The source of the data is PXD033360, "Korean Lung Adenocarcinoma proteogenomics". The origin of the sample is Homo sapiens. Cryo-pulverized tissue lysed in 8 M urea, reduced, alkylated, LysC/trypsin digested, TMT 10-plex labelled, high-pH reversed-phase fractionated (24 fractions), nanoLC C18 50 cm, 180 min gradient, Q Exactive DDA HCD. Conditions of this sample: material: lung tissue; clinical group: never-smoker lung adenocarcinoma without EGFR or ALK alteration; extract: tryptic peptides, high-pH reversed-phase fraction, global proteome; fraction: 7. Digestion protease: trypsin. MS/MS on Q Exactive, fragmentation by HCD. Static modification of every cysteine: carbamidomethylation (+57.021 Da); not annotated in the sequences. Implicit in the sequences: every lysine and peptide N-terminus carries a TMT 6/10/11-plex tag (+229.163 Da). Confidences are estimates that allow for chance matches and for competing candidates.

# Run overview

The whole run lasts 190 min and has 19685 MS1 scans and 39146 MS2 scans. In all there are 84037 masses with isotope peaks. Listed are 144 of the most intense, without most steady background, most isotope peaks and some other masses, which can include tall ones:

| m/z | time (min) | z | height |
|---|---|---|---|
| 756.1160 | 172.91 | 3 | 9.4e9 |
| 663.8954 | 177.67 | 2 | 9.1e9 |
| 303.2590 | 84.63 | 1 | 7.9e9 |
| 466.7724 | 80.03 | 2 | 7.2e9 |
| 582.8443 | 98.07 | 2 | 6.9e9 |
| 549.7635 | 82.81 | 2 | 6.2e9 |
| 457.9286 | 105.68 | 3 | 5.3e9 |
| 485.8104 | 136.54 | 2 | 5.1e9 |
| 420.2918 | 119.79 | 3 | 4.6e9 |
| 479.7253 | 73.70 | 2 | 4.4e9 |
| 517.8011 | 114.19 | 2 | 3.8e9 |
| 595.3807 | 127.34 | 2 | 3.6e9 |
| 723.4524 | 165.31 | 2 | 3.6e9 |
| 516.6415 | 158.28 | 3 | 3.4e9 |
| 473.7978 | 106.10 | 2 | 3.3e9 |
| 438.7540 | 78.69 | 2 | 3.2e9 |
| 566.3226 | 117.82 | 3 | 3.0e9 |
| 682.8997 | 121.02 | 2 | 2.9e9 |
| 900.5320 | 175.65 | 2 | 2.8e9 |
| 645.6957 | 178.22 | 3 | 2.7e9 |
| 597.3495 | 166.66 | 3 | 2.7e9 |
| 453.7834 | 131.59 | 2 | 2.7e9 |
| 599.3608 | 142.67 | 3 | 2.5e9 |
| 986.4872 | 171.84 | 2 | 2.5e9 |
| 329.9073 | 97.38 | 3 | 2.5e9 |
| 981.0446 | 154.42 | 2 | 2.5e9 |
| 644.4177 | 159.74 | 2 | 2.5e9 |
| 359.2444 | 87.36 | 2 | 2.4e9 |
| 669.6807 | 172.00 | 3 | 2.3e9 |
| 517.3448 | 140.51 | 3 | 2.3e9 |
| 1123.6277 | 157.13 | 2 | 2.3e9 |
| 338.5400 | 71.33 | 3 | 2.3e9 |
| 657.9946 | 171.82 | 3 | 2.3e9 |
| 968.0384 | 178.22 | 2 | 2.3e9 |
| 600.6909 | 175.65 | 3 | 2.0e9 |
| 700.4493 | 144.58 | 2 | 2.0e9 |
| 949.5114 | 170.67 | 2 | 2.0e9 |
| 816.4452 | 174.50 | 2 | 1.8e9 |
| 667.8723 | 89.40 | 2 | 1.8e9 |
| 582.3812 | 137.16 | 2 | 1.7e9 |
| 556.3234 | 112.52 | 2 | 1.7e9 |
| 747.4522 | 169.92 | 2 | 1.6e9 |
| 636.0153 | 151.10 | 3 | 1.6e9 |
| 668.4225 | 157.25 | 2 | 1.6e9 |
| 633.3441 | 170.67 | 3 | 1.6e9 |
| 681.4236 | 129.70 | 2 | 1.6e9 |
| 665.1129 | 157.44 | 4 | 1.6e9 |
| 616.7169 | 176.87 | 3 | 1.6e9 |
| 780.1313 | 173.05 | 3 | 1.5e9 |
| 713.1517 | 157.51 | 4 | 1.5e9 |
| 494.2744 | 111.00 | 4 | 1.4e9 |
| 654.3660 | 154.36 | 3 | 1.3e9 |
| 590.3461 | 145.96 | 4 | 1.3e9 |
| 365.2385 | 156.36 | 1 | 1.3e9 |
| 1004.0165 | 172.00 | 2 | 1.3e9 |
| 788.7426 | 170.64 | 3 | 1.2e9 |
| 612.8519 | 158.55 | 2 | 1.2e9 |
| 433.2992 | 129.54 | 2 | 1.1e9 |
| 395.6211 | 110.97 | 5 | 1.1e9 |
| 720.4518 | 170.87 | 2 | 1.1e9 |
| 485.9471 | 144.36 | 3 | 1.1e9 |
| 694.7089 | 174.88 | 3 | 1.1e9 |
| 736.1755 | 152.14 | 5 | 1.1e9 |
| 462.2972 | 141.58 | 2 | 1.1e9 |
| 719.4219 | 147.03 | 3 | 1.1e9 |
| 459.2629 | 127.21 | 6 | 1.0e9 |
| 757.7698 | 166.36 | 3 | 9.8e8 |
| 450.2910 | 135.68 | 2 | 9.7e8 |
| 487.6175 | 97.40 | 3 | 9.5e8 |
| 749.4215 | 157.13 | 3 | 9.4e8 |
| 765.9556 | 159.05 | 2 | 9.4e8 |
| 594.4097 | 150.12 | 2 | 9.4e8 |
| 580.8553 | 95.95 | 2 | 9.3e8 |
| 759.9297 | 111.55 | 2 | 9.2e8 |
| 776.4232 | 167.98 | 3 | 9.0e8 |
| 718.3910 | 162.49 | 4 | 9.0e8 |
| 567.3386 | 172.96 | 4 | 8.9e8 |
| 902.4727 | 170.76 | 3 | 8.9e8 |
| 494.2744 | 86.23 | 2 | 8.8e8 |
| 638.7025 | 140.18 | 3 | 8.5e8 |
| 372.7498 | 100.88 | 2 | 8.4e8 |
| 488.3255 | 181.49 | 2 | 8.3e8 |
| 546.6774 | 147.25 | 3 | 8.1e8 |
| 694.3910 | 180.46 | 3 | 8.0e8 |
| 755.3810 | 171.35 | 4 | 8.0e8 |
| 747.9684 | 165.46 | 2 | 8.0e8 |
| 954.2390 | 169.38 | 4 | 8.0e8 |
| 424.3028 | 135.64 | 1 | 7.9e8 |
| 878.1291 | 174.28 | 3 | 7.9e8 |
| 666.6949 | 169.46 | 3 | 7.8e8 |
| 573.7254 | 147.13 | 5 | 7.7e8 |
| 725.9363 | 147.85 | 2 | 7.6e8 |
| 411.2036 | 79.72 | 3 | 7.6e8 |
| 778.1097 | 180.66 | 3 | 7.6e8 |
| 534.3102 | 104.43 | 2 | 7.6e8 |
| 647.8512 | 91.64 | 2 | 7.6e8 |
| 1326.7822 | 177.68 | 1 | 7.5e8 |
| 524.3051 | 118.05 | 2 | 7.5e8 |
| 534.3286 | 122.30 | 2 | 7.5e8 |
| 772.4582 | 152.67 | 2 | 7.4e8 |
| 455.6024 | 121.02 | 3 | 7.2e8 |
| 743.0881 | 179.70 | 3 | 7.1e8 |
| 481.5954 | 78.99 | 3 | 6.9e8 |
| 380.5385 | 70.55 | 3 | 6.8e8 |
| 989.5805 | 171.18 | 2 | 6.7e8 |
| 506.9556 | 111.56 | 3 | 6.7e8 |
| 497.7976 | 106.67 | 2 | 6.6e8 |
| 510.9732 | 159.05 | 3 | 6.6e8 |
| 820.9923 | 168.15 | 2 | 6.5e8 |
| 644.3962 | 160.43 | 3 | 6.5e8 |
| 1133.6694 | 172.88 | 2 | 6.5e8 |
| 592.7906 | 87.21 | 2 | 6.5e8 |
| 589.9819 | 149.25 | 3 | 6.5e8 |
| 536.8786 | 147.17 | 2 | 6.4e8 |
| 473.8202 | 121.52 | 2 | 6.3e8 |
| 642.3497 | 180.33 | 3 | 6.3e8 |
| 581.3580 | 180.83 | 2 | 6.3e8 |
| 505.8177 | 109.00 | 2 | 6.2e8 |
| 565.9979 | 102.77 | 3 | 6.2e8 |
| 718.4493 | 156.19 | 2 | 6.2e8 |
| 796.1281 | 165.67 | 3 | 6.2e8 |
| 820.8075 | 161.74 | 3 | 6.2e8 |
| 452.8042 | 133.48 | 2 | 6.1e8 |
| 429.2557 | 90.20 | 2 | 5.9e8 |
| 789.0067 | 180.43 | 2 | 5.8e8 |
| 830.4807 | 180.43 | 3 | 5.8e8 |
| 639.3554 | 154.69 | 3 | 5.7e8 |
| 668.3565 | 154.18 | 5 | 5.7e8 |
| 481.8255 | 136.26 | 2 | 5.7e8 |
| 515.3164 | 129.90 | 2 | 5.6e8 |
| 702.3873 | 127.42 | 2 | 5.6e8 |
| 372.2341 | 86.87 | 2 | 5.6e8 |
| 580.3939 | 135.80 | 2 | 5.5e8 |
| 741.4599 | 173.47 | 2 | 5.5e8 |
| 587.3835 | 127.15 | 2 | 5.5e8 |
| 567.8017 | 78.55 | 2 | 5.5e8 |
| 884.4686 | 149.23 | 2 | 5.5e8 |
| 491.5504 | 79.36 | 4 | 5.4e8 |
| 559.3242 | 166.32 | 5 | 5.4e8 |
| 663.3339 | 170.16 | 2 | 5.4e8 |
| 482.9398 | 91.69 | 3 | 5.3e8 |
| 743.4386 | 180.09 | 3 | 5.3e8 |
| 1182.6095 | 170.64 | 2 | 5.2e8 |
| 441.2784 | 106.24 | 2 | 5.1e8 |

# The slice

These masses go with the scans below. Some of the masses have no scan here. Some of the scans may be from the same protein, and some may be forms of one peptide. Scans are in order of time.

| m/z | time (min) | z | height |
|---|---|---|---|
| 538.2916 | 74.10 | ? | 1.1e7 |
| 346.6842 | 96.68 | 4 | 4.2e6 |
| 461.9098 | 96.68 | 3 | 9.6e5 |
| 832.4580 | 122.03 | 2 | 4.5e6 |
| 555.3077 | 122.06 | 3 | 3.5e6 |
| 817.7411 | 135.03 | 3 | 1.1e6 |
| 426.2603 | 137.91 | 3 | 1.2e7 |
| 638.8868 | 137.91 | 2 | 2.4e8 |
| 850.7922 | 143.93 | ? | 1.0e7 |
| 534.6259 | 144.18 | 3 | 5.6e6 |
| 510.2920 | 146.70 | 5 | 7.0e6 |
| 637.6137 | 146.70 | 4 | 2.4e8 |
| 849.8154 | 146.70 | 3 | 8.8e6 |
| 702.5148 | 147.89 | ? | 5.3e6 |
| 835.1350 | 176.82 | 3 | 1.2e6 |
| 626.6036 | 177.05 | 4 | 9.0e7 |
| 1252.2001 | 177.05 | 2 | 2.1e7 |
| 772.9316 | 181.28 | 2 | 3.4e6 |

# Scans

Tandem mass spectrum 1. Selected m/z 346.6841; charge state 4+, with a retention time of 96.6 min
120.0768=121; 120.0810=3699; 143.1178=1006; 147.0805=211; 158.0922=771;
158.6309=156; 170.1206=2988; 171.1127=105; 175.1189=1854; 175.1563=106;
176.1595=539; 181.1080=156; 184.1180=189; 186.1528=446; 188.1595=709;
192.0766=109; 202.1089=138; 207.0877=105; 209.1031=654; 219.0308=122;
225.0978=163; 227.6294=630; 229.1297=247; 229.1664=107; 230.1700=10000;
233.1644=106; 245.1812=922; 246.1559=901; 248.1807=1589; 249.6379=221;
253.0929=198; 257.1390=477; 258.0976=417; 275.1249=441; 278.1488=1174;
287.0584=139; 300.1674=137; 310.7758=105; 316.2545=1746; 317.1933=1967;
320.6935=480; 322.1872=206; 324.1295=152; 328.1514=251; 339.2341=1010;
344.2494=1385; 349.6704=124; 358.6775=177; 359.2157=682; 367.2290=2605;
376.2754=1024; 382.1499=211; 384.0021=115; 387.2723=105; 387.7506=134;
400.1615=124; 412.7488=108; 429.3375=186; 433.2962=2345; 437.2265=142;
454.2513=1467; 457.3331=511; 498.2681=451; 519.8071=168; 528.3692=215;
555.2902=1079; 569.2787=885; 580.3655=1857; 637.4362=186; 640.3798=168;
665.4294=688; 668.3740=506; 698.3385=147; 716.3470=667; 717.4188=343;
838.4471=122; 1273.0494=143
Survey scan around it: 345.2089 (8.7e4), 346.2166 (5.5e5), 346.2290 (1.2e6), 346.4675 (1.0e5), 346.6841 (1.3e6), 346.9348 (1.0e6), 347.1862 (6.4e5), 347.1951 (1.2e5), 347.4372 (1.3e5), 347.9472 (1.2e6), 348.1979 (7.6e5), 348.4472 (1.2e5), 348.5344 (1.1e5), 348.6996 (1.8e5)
Rank 1: HMGLFDHAAR 0.99
Protein: Isocitrate dehydrogenase [NAD] subunit alpha, mitochondrial (IDH3A, P50213)
Interpreted peaks: 175.1189 y1, 246.1559 y2, 317.1933 y3, 454.2513 y4, 227.6294 y4^2, 569.2787 y5, 716.3470 y6, 358.6775 y6^2, 367.2290 b1, 184.1180 b1^2, 498.2681 b2, 249.6379 b2^2, 555.2902 b3, 278.1488 b3^2, 668.3740 b4, 158.0922 y1-17, 229.1297 y2-17, 300.1674 y3-17, 437.2265 y4-17, 698.3385 y6-18, 349.6704 y6-18^2, 339.2341 a1, 640.3798 a4, 324.1295 internal DHA, 400.1615 internal FDH, 120.0810 immonium F, 230.1700 cleaved tag

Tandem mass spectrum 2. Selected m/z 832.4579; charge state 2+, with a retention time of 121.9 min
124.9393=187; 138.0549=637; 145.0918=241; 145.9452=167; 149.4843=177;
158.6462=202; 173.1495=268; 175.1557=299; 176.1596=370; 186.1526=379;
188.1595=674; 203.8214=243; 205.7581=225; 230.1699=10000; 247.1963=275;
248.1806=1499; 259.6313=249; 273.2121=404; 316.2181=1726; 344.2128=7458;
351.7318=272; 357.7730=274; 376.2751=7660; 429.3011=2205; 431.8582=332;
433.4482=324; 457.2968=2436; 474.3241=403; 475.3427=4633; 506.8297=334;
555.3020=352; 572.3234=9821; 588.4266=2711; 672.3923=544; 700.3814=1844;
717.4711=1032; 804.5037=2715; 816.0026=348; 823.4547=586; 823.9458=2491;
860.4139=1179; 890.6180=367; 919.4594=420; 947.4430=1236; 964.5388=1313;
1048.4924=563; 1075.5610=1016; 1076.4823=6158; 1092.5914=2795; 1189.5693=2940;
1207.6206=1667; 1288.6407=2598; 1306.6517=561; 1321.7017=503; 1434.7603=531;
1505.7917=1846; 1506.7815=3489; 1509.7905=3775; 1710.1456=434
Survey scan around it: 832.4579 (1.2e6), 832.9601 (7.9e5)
Rank 1: NIDQCSEIVK 0.99
Protein: DNA repair protein RAD50 (RAD50, Q92878)
Interpreted peaks: 376.2751 y1, 475.3427 y2, 588.4266 y3, 717.4711 y4, 804.5037 y5, 964.5388 y6, 1092.5914 y7, 1207.6206 y8, 344.2128 b1, 457.2968 b2, 572.3234 b3, 700.3814 b4, 860.4139 b5, 947.4430 b6, 1076.4823 b7, 1189.5693 b8, 1288.6407 b9, 1075.5610 y7-17, 555.3020 b3-17, 316.2181 a1, 429.3011 a2, 1048.4924 a7, 823.4547 p-18^2, 823.9458 p-17^2, 230.1699 cleaved tag

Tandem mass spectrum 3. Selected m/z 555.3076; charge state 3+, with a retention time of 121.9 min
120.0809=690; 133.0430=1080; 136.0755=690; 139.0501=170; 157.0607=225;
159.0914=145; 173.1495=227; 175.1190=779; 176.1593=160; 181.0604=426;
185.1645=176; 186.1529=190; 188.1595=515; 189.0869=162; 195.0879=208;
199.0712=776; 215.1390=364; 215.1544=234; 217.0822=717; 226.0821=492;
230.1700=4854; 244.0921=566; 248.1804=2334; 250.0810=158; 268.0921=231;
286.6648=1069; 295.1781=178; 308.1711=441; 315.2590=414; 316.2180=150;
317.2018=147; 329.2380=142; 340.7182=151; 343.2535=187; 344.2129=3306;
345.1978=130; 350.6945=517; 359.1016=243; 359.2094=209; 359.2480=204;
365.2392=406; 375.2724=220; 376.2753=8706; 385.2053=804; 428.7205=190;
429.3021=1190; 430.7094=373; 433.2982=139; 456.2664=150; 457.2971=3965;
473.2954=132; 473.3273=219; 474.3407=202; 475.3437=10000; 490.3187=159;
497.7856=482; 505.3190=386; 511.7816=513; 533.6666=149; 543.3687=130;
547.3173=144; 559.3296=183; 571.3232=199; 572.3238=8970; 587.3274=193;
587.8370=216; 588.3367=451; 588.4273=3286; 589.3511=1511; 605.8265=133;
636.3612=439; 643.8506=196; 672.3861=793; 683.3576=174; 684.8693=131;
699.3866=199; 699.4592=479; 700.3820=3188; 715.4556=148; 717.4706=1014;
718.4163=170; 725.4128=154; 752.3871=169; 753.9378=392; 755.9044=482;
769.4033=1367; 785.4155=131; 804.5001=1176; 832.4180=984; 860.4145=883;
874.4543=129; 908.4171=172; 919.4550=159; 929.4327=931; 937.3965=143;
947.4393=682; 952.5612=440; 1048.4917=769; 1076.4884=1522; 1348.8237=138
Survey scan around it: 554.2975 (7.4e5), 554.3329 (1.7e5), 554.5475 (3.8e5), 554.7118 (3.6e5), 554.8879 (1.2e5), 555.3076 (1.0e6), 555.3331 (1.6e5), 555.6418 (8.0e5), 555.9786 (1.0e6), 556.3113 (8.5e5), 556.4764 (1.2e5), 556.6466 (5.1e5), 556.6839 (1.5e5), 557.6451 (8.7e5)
Same neutral mass as scan 2, at another charge and at about the same time. The peaks in common include scan 2's b5, b6, b7, y1, y2, y3, y4 and y5.
Rank 1: NIDQCSEIVK 0.99
Protein: DNA repair protein RAD50 (RAD50, Q92878)
Interpreted peaks: 376.2753 y1, 475.3437 y2, 588.4273 y3, 717.4706 y4, 804.5001 y5, 344.2129 b1, 457.2971 b2, 572.3238 b3, 700.3820 b4, 860.4145 b5, 947.4393 b6, 1076.4884 b7, 359.2480 y1-17, 699.4592 y4-18, 683.3576 b4-17, 929.4327 b6-18, 316.2180 a1, 429.3021 a2, 672.3861 a4, 832.4180 a5, 919.4550 a6, 1048.4917 a7, 189.0869 internal SE-28, 199.0712 internal SE-18, 217.0822 internal SE, 244.0921 internal DQ, 133.0430 immonium C(cam), 230.1700 cleaved tag

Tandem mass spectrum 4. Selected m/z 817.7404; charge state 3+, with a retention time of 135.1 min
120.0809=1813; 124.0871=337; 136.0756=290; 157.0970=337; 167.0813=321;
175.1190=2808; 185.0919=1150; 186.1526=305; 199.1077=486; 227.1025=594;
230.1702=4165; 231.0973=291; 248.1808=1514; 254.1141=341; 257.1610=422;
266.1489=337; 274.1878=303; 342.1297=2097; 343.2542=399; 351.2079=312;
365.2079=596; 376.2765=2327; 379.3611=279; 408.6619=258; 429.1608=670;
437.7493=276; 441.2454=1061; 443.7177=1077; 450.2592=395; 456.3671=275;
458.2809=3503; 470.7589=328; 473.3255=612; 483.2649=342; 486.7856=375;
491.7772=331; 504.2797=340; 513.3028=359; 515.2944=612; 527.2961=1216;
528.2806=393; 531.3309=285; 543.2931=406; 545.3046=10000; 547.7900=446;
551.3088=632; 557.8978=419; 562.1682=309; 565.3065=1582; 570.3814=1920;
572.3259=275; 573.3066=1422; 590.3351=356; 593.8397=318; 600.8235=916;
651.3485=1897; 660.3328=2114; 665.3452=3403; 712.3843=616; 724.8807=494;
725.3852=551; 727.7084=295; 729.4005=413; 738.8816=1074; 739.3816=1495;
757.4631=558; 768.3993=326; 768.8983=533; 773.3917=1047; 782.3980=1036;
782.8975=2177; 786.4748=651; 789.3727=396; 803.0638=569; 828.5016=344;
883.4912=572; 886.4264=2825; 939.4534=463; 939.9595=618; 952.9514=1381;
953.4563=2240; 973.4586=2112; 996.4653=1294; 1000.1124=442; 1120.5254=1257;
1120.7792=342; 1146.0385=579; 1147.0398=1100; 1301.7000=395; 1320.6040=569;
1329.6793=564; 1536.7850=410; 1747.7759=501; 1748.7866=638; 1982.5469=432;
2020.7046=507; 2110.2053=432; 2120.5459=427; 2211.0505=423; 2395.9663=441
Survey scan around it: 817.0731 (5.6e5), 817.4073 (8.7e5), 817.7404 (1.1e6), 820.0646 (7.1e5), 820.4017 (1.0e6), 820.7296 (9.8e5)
Rank 1: LDDRVATEAEFSPEDSPSVR isolated at M+2 0.99
Protein: Phosphoinositide 3-kinase adapter protein 1 (PIK3AP1, Q6ZUJ8)
Interpreted peaks: 175.1190 y1, 274.1878 y2, 545.3046 y5, 660.3328 y6, 789.3727 y7, 886.4264 y8, 443.7177 y8^2, 973.4586 y9, 1120.5254 y10, 1320.6040 y12, 343.2542 b1, 458.2809 b2, 573.3066 b3, 365.2079 b4^2, 450.2592 b6^2, 565.3065 b8^2, 600.8235 b9^2, 1329.6793 b10, 665.3452 b10^2, 738.8816 b11^2, 782.3980 b12^2, 952.9514 b15^2, 996.4653 b16^2, 257.1610 y2-17, 441.2454 y4-17, 527.2961 y5-18, 528.2806 y5-17, 712.3843 b4-17, 491.7772 b7-18^2, 773.3917 b12-18^2, 157.0970 internal SP-28, 167.0813 internal SP-18, 185.0919 internal SP, 199.1077 internal PE-28, 227.1025 internal PE, 231.0973 internal TE, 342.1297 internal PED, 429.1608 internal SPED, 120.0809 immonium F, 230.1702 cleaved tag, 739.3816 b11^2+i, 782.8975 b12^2+i, 953.4563 b15^2+i

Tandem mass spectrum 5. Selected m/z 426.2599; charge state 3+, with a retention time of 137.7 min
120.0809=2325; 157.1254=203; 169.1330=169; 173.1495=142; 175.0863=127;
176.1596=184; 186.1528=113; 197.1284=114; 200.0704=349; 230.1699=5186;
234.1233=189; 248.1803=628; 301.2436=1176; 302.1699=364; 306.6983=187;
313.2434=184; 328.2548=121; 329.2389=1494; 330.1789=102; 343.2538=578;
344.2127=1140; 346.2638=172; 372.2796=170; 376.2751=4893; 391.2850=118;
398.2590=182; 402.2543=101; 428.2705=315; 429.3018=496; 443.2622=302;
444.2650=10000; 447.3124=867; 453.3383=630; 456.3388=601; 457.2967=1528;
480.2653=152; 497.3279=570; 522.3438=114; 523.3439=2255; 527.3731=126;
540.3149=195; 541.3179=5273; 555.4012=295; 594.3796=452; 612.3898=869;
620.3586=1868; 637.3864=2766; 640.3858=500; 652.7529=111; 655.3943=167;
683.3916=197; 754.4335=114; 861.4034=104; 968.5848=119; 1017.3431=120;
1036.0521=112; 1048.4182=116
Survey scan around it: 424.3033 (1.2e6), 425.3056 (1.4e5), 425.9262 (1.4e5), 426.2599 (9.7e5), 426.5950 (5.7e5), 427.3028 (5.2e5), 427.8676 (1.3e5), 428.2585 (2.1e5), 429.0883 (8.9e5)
Rank 1: VDPVNFK 0.99
Protein: Hemoglobin subunit alpha (HBA1, P69905) (or a close relative)
Interpreted peaks: 376.2751 y1, 523.3439 y2, 637.3864 y3, 329.2389 b1, 444.2650 b2, 541.3179 b3, 640.3858 b4, 754.4335 b5, 620.3586 y3-17, 301.2436 a1, 612.3898 a4, 169.1330 internal PV-28, 197.1284 internal PV, 120.0809 immonium F, 230.1699 cleaved tag

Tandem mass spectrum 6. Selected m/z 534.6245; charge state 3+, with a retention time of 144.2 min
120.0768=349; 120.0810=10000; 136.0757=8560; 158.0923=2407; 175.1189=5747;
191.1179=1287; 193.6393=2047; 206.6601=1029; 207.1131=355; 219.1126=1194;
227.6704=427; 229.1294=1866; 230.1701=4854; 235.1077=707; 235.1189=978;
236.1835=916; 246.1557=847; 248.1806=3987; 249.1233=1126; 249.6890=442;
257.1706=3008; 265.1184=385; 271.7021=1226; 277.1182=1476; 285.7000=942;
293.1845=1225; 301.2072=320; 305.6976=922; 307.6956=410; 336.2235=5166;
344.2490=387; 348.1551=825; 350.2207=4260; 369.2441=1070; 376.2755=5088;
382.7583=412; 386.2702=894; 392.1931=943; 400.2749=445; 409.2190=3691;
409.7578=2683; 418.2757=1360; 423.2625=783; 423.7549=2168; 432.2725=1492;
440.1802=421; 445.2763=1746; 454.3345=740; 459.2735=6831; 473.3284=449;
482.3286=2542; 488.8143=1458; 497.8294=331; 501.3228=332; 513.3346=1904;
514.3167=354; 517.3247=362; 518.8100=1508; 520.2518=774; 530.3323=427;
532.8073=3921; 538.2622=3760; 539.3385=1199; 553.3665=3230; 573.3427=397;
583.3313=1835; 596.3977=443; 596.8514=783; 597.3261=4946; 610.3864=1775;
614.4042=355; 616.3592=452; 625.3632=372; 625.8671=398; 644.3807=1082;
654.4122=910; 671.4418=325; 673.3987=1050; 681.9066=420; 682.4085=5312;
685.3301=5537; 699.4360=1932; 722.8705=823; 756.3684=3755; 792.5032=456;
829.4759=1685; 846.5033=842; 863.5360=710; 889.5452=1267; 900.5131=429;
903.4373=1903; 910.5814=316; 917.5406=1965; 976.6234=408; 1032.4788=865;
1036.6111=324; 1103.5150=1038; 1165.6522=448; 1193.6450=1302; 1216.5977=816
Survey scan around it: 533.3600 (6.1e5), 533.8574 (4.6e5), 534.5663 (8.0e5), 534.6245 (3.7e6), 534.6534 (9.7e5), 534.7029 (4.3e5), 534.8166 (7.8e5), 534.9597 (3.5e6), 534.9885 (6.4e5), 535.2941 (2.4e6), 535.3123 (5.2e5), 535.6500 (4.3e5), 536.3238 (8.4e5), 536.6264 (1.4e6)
Rank 1: RIAEFAFEYAR 0.99
Protein: Isocitrate dehydrogenase [NAD] subunit alpha, mitochondrial (IDH3A, P50213)
Interpreted peaks: 175.1189 y1, 246.1557 y2, 409.2190 y3, 538.2622 y4, 685.3301 y5, 756.3684 y6, 903.4373 y7, 1032.4788 y8, 1103.5150 y9, 1216.5977 y10, 386.2702 b1, 193.6393 b1^2, 285.7000 b3^2, 699.4360 b4, 350.2207 b4^2, 846.5033 b5, 423.7549 b5^2, 917.5406 b6, 459.2735 b6^2, 532.8073 b7^2, 1193.6450 b8, 597.3261 b8^2, 158.0923 y1-17, 229.1294 y2-17, 392.1931 y3-17, 520.2518 y4-18, 482.3286 b2-17, 553.3665 b3-17, 682.4085 b4-17, 829.4759 b5-17, 900.5131 b6-17, 671.4418 a4, 889.5452 a6, 1165.6522 a8, 191.1179 internal FA-28, 207.1131 internal YA-28, 219.1126 internal FA, 235.1077 internal YA, 249.1233 internal EF-28, 277.1182 internal EF, 348.1551 internal AEF, 440.1802 internal FEY, 120.0810 immonium F, 136.0757 immonium Y, 230.1701 cleaved tag

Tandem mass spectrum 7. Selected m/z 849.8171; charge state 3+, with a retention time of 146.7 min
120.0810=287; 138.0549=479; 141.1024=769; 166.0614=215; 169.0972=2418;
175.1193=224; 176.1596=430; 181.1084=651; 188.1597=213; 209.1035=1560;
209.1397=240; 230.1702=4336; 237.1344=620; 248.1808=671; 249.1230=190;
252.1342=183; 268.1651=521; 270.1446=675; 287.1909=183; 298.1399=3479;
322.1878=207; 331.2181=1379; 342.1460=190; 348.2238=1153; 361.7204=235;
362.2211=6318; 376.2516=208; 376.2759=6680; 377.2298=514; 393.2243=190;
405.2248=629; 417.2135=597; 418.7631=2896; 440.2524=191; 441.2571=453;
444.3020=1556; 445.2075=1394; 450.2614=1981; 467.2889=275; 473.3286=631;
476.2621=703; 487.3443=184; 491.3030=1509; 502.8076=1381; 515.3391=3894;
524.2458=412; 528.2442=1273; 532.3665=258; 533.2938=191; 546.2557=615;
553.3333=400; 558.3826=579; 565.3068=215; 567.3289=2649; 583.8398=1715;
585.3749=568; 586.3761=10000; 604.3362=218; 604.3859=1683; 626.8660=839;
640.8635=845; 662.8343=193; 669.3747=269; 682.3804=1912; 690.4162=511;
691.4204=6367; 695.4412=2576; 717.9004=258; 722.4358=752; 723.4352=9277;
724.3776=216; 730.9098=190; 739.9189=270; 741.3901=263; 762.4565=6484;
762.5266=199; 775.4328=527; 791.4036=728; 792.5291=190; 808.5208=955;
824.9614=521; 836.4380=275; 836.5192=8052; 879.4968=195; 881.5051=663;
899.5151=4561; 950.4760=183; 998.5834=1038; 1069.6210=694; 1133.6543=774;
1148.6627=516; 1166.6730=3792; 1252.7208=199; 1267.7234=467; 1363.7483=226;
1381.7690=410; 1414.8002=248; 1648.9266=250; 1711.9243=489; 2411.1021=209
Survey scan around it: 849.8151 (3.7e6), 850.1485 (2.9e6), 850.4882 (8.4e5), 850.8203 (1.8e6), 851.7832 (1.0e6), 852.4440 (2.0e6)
Rank 1: TLAAHLPAEFTPAVHASLDK 0.99
Protein: Hemoglobin subunit alpha (HBA1, P69905) (or a close relative)
Interpreted peaks: 376.2759 y1, 491.3030 y2, 604.3859 y3, 691.4204 y4, 762.4565 y5, 899.5151 y6, 450.2614 y6^2, 998.5834 y7, 1069.6210 y8, 1166.6730 y9, 583.8398 y9^2, 1267.7234 y10, 1414.8002 y11, 1711.9243 y14, 331.2181 b1, 444.3020 b2, 515.3391 b3, 586.3761 b4, 723.4352 b5, 362.2211 b5^2, 836.5192 b6, 418.7631 b6^2, 467.2889 b7^2, 502.8076 b8^2, 1133.6543 b9, 567.3289 b9^2, 640.8635 b10^2, 1381.7690 b11, 739.9189 b12^2, 775.4328 b13^2, 1648.9266 b14, 824.9614 b14^2, 881.5051 y6-18, 441.2571 y6-18^2, 1148.6627 y9-18, 1363.7483 b11-18, 682.3804 b11-18^2, 730.9098 b12-18^2, 487.3443 a3, 558.3826 a4, 695.4412 a5, 808.5208 a6, 141.1024 internal PA-28, 169.0972 internal PA, 181.1084 internal AH-28, 209.1035 internal AH, 209.1397 internal VH-28, 237.1344 internal VH, 249.1230 internal FT, 252.1342 internal TPA-18, 268.1651 internal PAV, 270.1446 internal TPA, 298.1399 internal PAE, 322.1878 internal AHL, 393.2243 internal LAAH, 405.2248 internal PAVH, 417.2135 internal FTPA, 445.2075 internal PAEF, 476.2621 internal PAVHA, 546.2557 internal PAEFT, 120.0810 immonium F, 230.1702 cleaved tag

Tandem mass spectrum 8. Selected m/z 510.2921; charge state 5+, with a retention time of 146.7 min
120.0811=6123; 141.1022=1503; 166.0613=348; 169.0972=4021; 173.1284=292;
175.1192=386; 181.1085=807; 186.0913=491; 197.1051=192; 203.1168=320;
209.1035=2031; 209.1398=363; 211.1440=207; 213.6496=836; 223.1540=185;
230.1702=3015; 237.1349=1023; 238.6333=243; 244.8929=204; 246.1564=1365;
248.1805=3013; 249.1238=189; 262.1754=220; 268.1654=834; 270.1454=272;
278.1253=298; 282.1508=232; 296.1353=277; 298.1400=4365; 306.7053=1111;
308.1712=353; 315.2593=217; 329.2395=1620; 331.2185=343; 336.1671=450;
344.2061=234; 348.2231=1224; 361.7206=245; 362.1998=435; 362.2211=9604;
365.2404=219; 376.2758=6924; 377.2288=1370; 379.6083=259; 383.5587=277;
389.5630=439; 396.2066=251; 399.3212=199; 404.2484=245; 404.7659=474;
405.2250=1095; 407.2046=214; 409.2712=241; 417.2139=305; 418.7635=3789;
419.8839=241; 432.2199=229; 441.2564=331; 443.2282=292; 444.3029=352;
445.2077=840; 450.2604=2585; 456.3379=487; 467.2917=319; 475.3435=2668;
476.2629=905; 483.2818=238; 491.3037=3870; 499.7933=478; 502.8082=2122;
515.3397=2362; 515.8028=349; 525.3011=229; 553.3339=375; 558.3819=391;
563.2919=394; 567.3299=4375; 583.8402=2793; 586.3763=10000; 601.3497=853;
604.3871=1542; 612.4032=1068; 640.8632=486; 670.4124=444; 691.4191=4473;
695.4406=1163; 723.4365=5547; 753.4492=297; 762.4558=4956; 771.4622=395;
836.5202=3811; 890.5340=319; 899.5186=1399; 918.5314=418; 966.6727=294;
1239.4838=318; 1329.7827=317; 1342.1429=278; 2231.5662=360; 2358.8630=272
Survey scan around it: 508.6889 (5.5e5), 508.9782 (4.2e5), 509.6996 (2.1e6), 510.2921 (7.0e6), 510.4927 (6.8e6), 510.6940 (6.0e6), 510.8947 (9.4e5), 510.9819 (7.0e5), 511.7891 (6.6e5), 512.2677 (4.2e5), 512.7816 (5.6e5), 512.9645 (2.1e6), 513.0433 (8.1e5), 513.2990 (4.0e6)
The same neutral mass as scan 7, in a different charge state and at about the same time. Shared peaks include scan 7's y1, y2, y3, y4, y5, y6, y6^2 and y9^2.
Rank 1: TLAAHLPAEFTPAVHASLDK 0.99
Protein: Hemoglobin subunit alpha (HBA1, P69905) (or a close relative)
Interpreted peaks: 376.2758 y1, 491.3037 y2, 246.1564 y2^2, 604.3871 y3, 691.4191 y4, 762.4558 y5, 899.5186 y6, 450.2604 y6^2, 499.7933 y7^2, 583.8402 y9^2, 389.5630 y9^3, 331.2185 b1, 444.3029 b2, 515.3397 b3, 586.3763 b4, 723.4365 b5, 362.2211 b5^2, 836.5202 b6, 418.7635 b6^2, 467.2917 b7^2, 502.8082 b8^2, 567.3299 b9^2, 640.8632 b10^2, 441.2564 y6-18^2, 558.3819 a4, 695.4406 a5, 141.1022 internal PA-28, 169.0972 internal PA, 181.1085 internal AH-28, 209.1035 internal AH, 209.1398 internal VH-28, 211.1440 internal LP, 237.1349 internal VH, 249.1238 internal FT, 268.1654 internal PAV, 270.1454 internal TPA, 278.1253 internal HAS-18, 296.1353 internal HAS, 298.1400 internal PAE, 308.1712 internal AVH, 405.2250 internal PAVH, 417.2139 internal FTPA, 445.2077 internal PAEF, 476.2629 internal PAVHA, 563.2919 internal PAVHAS, 120.0811 immonium F, 230.1702 cleaved tag

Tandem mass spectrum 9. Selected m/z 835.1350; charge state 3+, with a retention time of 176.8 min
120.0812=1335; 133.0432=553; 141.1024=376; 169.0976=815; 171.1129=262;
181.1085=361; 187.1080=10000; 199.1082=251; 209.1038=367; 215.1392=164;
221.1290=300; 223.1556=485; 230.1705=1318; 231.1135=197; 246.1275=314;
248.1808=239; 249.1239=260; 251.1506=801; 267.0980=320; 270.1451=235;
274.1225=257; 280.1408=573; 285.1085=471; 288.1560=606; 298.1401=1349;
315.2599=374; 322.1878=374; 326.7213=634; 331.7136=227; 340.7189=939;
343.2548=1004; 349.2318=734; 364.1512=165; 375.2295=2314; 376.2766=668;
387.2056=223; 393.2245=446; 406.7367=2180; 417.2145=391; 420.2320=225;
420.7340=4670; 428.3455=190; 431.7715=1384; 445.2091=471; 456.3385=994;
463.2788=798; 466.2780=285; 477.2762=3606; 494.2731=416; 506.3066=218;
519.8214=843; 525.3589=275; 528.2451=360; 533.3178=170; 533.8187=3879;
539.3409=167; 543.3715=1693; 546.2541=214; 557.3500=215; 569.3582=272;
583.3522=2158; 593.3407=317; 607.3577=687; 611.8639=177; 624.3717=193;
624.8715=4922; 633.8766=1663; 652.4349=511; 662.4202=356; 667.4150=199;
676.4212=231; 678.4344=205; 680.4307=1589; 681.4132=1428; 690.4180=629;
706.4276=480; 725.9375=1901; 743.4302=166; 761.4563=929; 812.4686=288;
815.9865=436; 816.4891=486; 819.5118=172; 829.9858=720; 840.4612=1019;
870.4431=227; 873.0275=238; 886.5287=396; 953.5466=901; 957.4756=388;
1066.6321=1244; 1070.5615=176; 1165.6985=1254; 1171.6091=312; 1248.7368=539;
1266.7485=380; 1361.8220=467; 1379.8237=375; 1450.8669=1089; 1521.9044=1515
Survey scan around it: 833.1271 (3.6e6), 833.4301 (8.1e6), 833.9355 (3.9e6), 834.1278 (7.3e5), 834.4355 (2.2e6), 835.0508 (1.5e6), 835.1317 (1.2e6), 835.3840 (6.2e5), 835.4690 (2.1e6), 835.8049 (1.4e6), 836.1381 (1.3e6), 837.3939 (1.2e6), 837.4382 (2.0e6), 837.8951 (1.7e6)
Rank 1: LLSHCLLVTLAAHLPAEFTPA 0.99
Protein: Hemoglobin subunit alpha (HBA1, P69905) (or a close relative)
Interpreted peaks: 187.1080 y2, 288.1560 y3, 343.2548 b1, 456.3385 b2, 543.3715 b3, 680.4307 b4, 340.7189 b4^2, 840.4612 b5, 420.7340 b5^2, 953.5466 b6, 477.2762 b6^2, 1066.6321 b7, 533.8187 b7^2, 1165.6985 b8, 583.3522 b8^2, 1266.7485 b9, 633.8766 b9^2, 1379.8237 b10, 690.4180 b10^2, 1450.8669 b11, 725.9375 b11^2, 1521.9044 b12, 761.4563 b12^2, 829.9858 b13^2, 886.5287 b14^2, 169.0976 y2-18, 270.1451 y3-18, 417.2145 y4-18, 546.2541 y5-18, 525.3589 b3-18, 662.4202 b4-18, 331.7136 b4-18^2, 1248.7368 b9-18, 624.8715 b9-18^2, 1361.8220 b10-18, 681.4132 b10-18^2, 315.2599 a1, 428.3455 a2, 652.4349 a4, 812.4686 a5, 171.1129 internal TP-28, 181.1085 internal AH-28, 199.1082 internal TP, 209.1038 internal AH, 215.1392 internal TL, 221.1290 internal FT-28, 223.1556 internal HL-28, 231.1135 internal FT-18, 246.1275 internal CL-28, 249.1239 internal FT, 251.1506 internal HL, 274.1225 internal CL, 280.1408 internal AAH, 298.1401 internal PAE, 322.1878 internal AHL, 387.2056 internal CLL, 393.2245 internal LAAH, 445.2091 internal PAEF, 120.0812 immonium F, 133.0432 immonium C(cam), 230.1705 cleaved tag

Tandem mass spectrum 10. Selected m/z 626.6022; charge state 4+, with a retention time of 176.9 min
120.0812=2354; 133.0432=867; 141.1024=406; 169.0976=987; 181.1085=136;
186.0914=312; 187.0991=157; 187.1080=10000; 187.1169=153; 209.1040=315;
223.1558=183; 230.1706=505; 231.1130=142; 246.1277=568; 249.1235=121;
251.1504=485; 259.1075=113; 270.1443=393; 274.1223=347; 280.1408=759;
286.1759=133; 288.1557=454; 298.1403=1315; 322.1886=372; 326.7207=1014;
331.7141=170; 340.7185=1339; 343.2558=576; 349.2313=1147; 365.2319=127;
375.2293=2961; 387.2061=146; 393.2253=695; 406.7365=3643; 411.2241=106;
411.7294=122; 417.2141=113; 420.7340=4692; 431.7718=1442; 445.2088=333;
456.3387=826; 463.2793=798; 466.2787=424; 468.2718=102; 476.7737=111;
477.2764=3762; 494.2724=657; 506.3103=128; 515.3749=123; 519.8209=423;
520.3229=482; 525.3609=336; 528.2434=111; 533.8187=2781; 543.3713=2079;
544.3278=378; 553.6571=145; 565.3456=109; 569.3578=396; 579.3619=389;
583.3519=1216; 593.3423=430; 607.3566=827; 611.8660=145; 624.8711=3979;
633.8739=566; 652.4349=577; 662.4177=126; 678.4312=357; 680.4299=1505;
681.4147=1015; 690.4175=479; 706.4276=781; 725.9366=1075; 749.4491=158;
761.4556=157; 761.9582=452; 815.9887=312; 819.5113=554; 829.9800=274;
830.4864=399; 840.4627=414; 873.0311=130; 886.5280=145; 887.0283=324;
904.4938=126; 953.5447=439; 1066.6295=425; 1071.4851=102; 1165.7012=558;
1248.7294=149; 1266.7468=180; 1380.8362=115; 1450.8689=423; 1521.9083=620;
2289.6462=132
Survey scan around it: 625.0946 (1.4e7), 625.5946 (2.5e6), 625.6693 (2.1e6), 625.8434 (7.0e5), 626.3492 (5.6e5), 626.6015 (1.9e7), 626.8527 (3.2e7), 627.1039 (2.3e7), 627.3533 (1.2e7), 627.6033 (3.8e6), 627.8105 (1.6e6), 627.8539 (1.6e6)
The same neutral mass as scan 9, at another charge and at about the same time. Shared peaks include scan 9's b11, b11^2, b12, b12^2, b13^2, b14^2, y2 and y3.
Rank 1: LLSHCLLVTLAAHLPAEFTPA 0.99
Protein: Hemoglobin subunit alpha (HBA1, P69905) (or a close relative)
Interpreted peaks: 187.1080 y2, 288.1557 y3, 343.2558 b1, 456.3387 b2, 543.3713 b3, 680.4299 b4, 340.7185 b4^2, 840.4627 b5, 420.7340 b5^2, 953.5447 b6, 477.2764 b6^2, 1066.6295 b7, 533.8187 b7^2, 1165.7012 b8, 583.3519 b8^2, 1266.7468 b9, 633.8739 b9^2, 690.4175 b10^2, 1450.8689 b11, 725.9366 b11^2, 1521.9083 b12, 761.4556 b12^2, 829.9800 b13^2, 553.6571 b13^3, 886.5280 b14^2, 169.0976 y2-18, 270.1443 y3-18, 417.2141 y4-18, 525.3609 b3-18, 662.4177 b4-18, 331.7141 b4-18^2, 411.7294 b5-18^2, 468.2718 b6-18^2, 1248.7294 b9-18, 624.8711 b9-18^2, 681.4147 b10-18^2, 515.3749 a3, 652.4349 a4, 181.1085 internal AH-28, 209.1040 internal AH, 223.1558 internal HL-28, 231.1130 internal FT-18, 246.1277 internal CL-28, 249.1235 internal FT, 251.1504 internal HL, 274.1223 internal CL, 280.1408 internal AAH, 286.1759 internal TLA, 298.1403 internal PAE, 322.1886 internal AHL, 387.2061 internal CLL, 393.2253 internal LAAH, 411.2241 internal LPAE, 445.2088 internal PAEF, 120.0812 immonium F, 133.0432 immonium C(cam), 230.1706 cleaved tag, 830.4864 b13^2+i

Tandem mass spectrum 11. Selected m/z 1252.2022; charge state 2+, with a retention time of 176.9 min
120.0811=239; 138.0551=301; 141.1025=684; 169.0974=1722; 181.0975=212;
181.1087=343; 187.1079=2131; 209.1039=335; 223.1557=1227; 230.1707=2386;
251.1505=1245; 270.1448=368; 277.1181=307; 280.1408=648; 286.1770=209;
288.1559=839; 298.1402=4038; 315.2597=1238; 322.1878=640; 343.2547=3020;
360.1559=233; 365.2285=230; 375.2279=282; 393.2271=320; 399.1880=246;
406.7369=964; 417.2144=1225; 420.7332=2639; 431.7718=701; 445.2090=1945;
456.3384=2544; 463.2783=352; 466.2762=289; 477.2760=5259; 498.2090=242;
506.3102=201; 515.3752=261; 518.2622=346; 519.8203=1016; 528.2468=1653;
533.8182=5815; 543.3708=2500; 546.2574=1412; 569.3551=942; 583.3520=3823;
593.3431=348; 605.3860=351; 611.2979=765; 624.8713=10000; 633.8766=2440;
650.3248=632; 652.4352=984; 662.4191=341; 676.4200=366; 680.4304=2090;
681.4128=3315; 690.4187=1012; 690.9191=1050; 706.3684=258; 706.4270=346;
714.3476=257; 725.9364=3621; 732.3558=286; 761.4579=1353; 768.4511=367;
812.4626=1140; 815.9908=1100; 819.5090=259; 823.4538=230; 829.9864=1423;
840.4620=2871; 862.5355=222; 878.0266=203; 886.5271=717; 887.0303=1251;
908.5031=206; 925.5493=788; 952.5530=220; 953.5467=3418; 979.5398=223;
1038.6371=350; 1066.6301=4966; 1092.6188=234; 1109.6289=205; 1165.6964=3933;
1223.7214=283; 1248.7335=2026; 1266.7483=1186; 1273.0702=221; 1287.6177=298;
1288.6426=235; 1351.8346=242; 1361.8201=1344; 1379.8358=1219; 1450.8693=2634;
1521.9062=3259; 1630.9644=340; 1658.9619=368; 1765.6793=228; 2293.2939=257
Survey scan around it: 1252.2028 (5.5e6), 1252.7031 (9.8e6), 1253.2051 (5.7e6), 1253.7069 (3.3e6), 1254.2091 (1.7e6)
The same neutral mass as scan 9, at another charge and at about the same time. Shared peaks include that scan's b11, b11^2, b12, b12^2, b13^2, b14^2, y2 and y3.
Rank 1: LLSHCLLVTLAAHLPAEFTPA 0.99
Protein: Hemoglobin subunit alpha (HBA1, P69905) (or a close relative)
Interpreted peaks: 187.1079 y2, 288.1559 y3, 732.3558 y7, 343.2547 b1, 456.3384 b2, 543.3708 b3, 680.4304 b4, 840.4620 b5, 953.5467 b6, 1066.6301 b7, 1165.6964 b8, 1266.7483 b9, 1379.8358 b10, 690.4187 b10^2, 1450.8693 b11, 725.9364 b11^2, 1521.9062 b12, 761.4579 b12^2, 1658.9619 b13, 829.9864 b13^2, 886.5271 b14^2, 169.0974 y2-18, 270.1448 y3-18, 417.2144 y4-18, 546.2574 y5-18, 714.3476 y7-18, 518.2622 y10-18^2, 662.4191 b4-18, 1248.7335 b9-18, 1361.8201 b10-18, 681.4128 b10-18^2, 315.2597 a1, 515.3752 a3, 652.4352 a4, 812.4626 a5, 925.5493 a6, 1038.6371 a7, 1351.8346 a10, 1630.9644 a13, 181.1087 internal AH-28, 209.1039 internal AH, 223.1557 internal HL-28, 251.1505 internal HL, 277.1181 internal EF, 280.1408 internal AAH, 286.1770 internal TLA, 298.1402 internal PAE, 322.1878 internal AHL, 393.2271 internal LAAH, 445.2090 internal PAEF, 120.0811 immonium F, 230.1707 cleaved tag, 690.9191 b10^2+i, 887.0303 b14^2+i

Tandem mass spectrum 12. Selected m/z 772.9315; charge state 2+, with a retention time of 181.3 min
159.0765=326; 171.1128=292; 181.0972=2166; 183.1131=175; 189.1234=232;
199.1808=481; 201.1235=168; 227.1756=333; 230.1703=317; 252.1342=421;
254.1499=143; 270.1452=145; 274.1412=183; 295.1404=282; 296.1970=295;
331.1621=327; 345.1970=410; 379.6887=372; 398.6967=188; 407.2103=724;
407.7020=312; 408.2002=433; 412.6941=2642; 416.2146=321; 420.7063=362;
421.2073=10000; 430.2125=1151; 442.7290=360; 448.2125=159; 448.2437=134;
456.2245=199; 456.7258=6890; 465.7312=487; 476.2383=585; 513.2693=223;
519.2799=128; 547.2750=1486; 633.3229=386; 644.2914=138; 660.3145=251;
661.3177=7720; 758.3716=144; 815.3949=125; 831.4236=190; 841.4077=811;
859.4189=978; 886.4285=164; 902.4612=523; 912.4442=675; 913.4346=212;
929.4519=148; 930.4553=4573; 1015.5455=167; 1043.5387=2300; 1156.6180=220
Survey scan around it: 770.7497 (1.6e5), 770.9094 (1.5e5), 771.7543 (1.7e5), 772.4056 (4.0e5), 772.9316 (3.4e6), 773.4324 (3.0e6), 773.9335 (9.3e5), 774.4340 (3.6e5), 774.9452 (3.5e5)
Rank 1: DMANPTALLLSAV 0.99
Protein: Isocitrate dehydrogenase [NAD] subunit alpha, mitochondrial (IDH3A, P50213)
Interpreted peaks: 189.1234 y2, 345.1970 b1, 476.2383 b2, 547.2750 b3, 661.3177 b4, 758.3716 b5, 859.4189 b6, 930.4553 b7, 1043.5387 b8, 1156.6180 b9, 171.1128 y2-18, 644.2914 b4-17, 841.4077 b6-18, 912.4442 b7-18, 913.4346 b7-17, 448.2437 a2, 519.2799 a3, 633.3229 a4, 831.4236 a6, 902.4612 a7, 1015.5455 a8, 252.1342 internal PTA-18, 270.1452 internal PTA, 230.1703 cleaved tag

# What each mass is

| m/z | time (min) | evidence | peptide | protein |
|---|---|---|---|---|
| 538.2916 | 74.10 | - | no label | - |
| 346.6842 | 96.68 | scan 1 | HMGLFDHAAR | IDH3A |
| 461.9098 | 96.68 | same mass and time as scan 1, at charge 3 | HMGLFDHAAR | IDH3A |
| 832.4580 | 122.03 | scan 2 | NIDQCSEIVK | RAD50 |
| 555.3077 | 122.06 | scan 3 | NIDQCSEIVK | RAD50 |
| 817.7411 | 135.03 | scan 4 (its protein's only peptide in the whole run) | LDDRVATEAEFSPEDSPSVR isolated at M+2 | PIK3AP1 (rests on one peptide) |
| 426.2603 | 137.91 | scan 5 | VDPVNFK | HBA1 (or a close relative) |
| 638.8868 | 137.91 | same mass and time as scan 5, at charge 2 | VDPVNFK | HBA1 (or a close relative) |
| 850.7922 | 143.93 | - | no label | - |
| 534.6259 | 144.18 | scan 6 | RIAEFAFEYAR | IDH3A |
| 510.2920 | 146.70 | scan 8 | TLAAHLPAEFTPAVHASLDK | HBA1 (or a close relative) |
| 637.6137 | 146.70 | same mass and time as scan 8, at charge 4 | TLAAHLPAEFTPAVHASLDK | HBA1 (or a close relative) |
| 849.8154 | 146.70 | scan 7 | TLAAHLPAEFTPAVHASLDK | HBA1 (or a close relative) |
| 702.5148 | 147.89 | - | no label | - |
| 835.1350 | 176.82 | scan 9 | LLSHCLLVTLAAHLPAEFTPA | HBA1 (or a close relative) |
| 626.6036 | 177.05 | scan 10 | LLSHCLLVTLAAHLPAEFTPA | HBA1 (or a close relative) |
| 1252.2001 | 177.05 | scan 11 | LLSHCLLVTLAAHLPAEFTPA | HBA1 (or a close relative) |
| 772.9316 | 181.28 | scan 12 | DMANPTALLLSAV | IDH3A |

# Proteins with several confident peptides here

- Scans 1, 6 and 12: 3 peptides of Isocitrate dehydrogenase [NAD] subunit alpha, mitochondrial (IDH3A, P50213). These scans cover residues 178-188, 300-312 and 317-326 of its 366 residues.
- Scans 5, 7, 8, 9, 10 and 11: 3 peptides of Hemoglobin subunit alpha (HBA1, P69905). These scans cover residues 94-128 of its 142 residues. 1 of the peptides could also come from a close relative.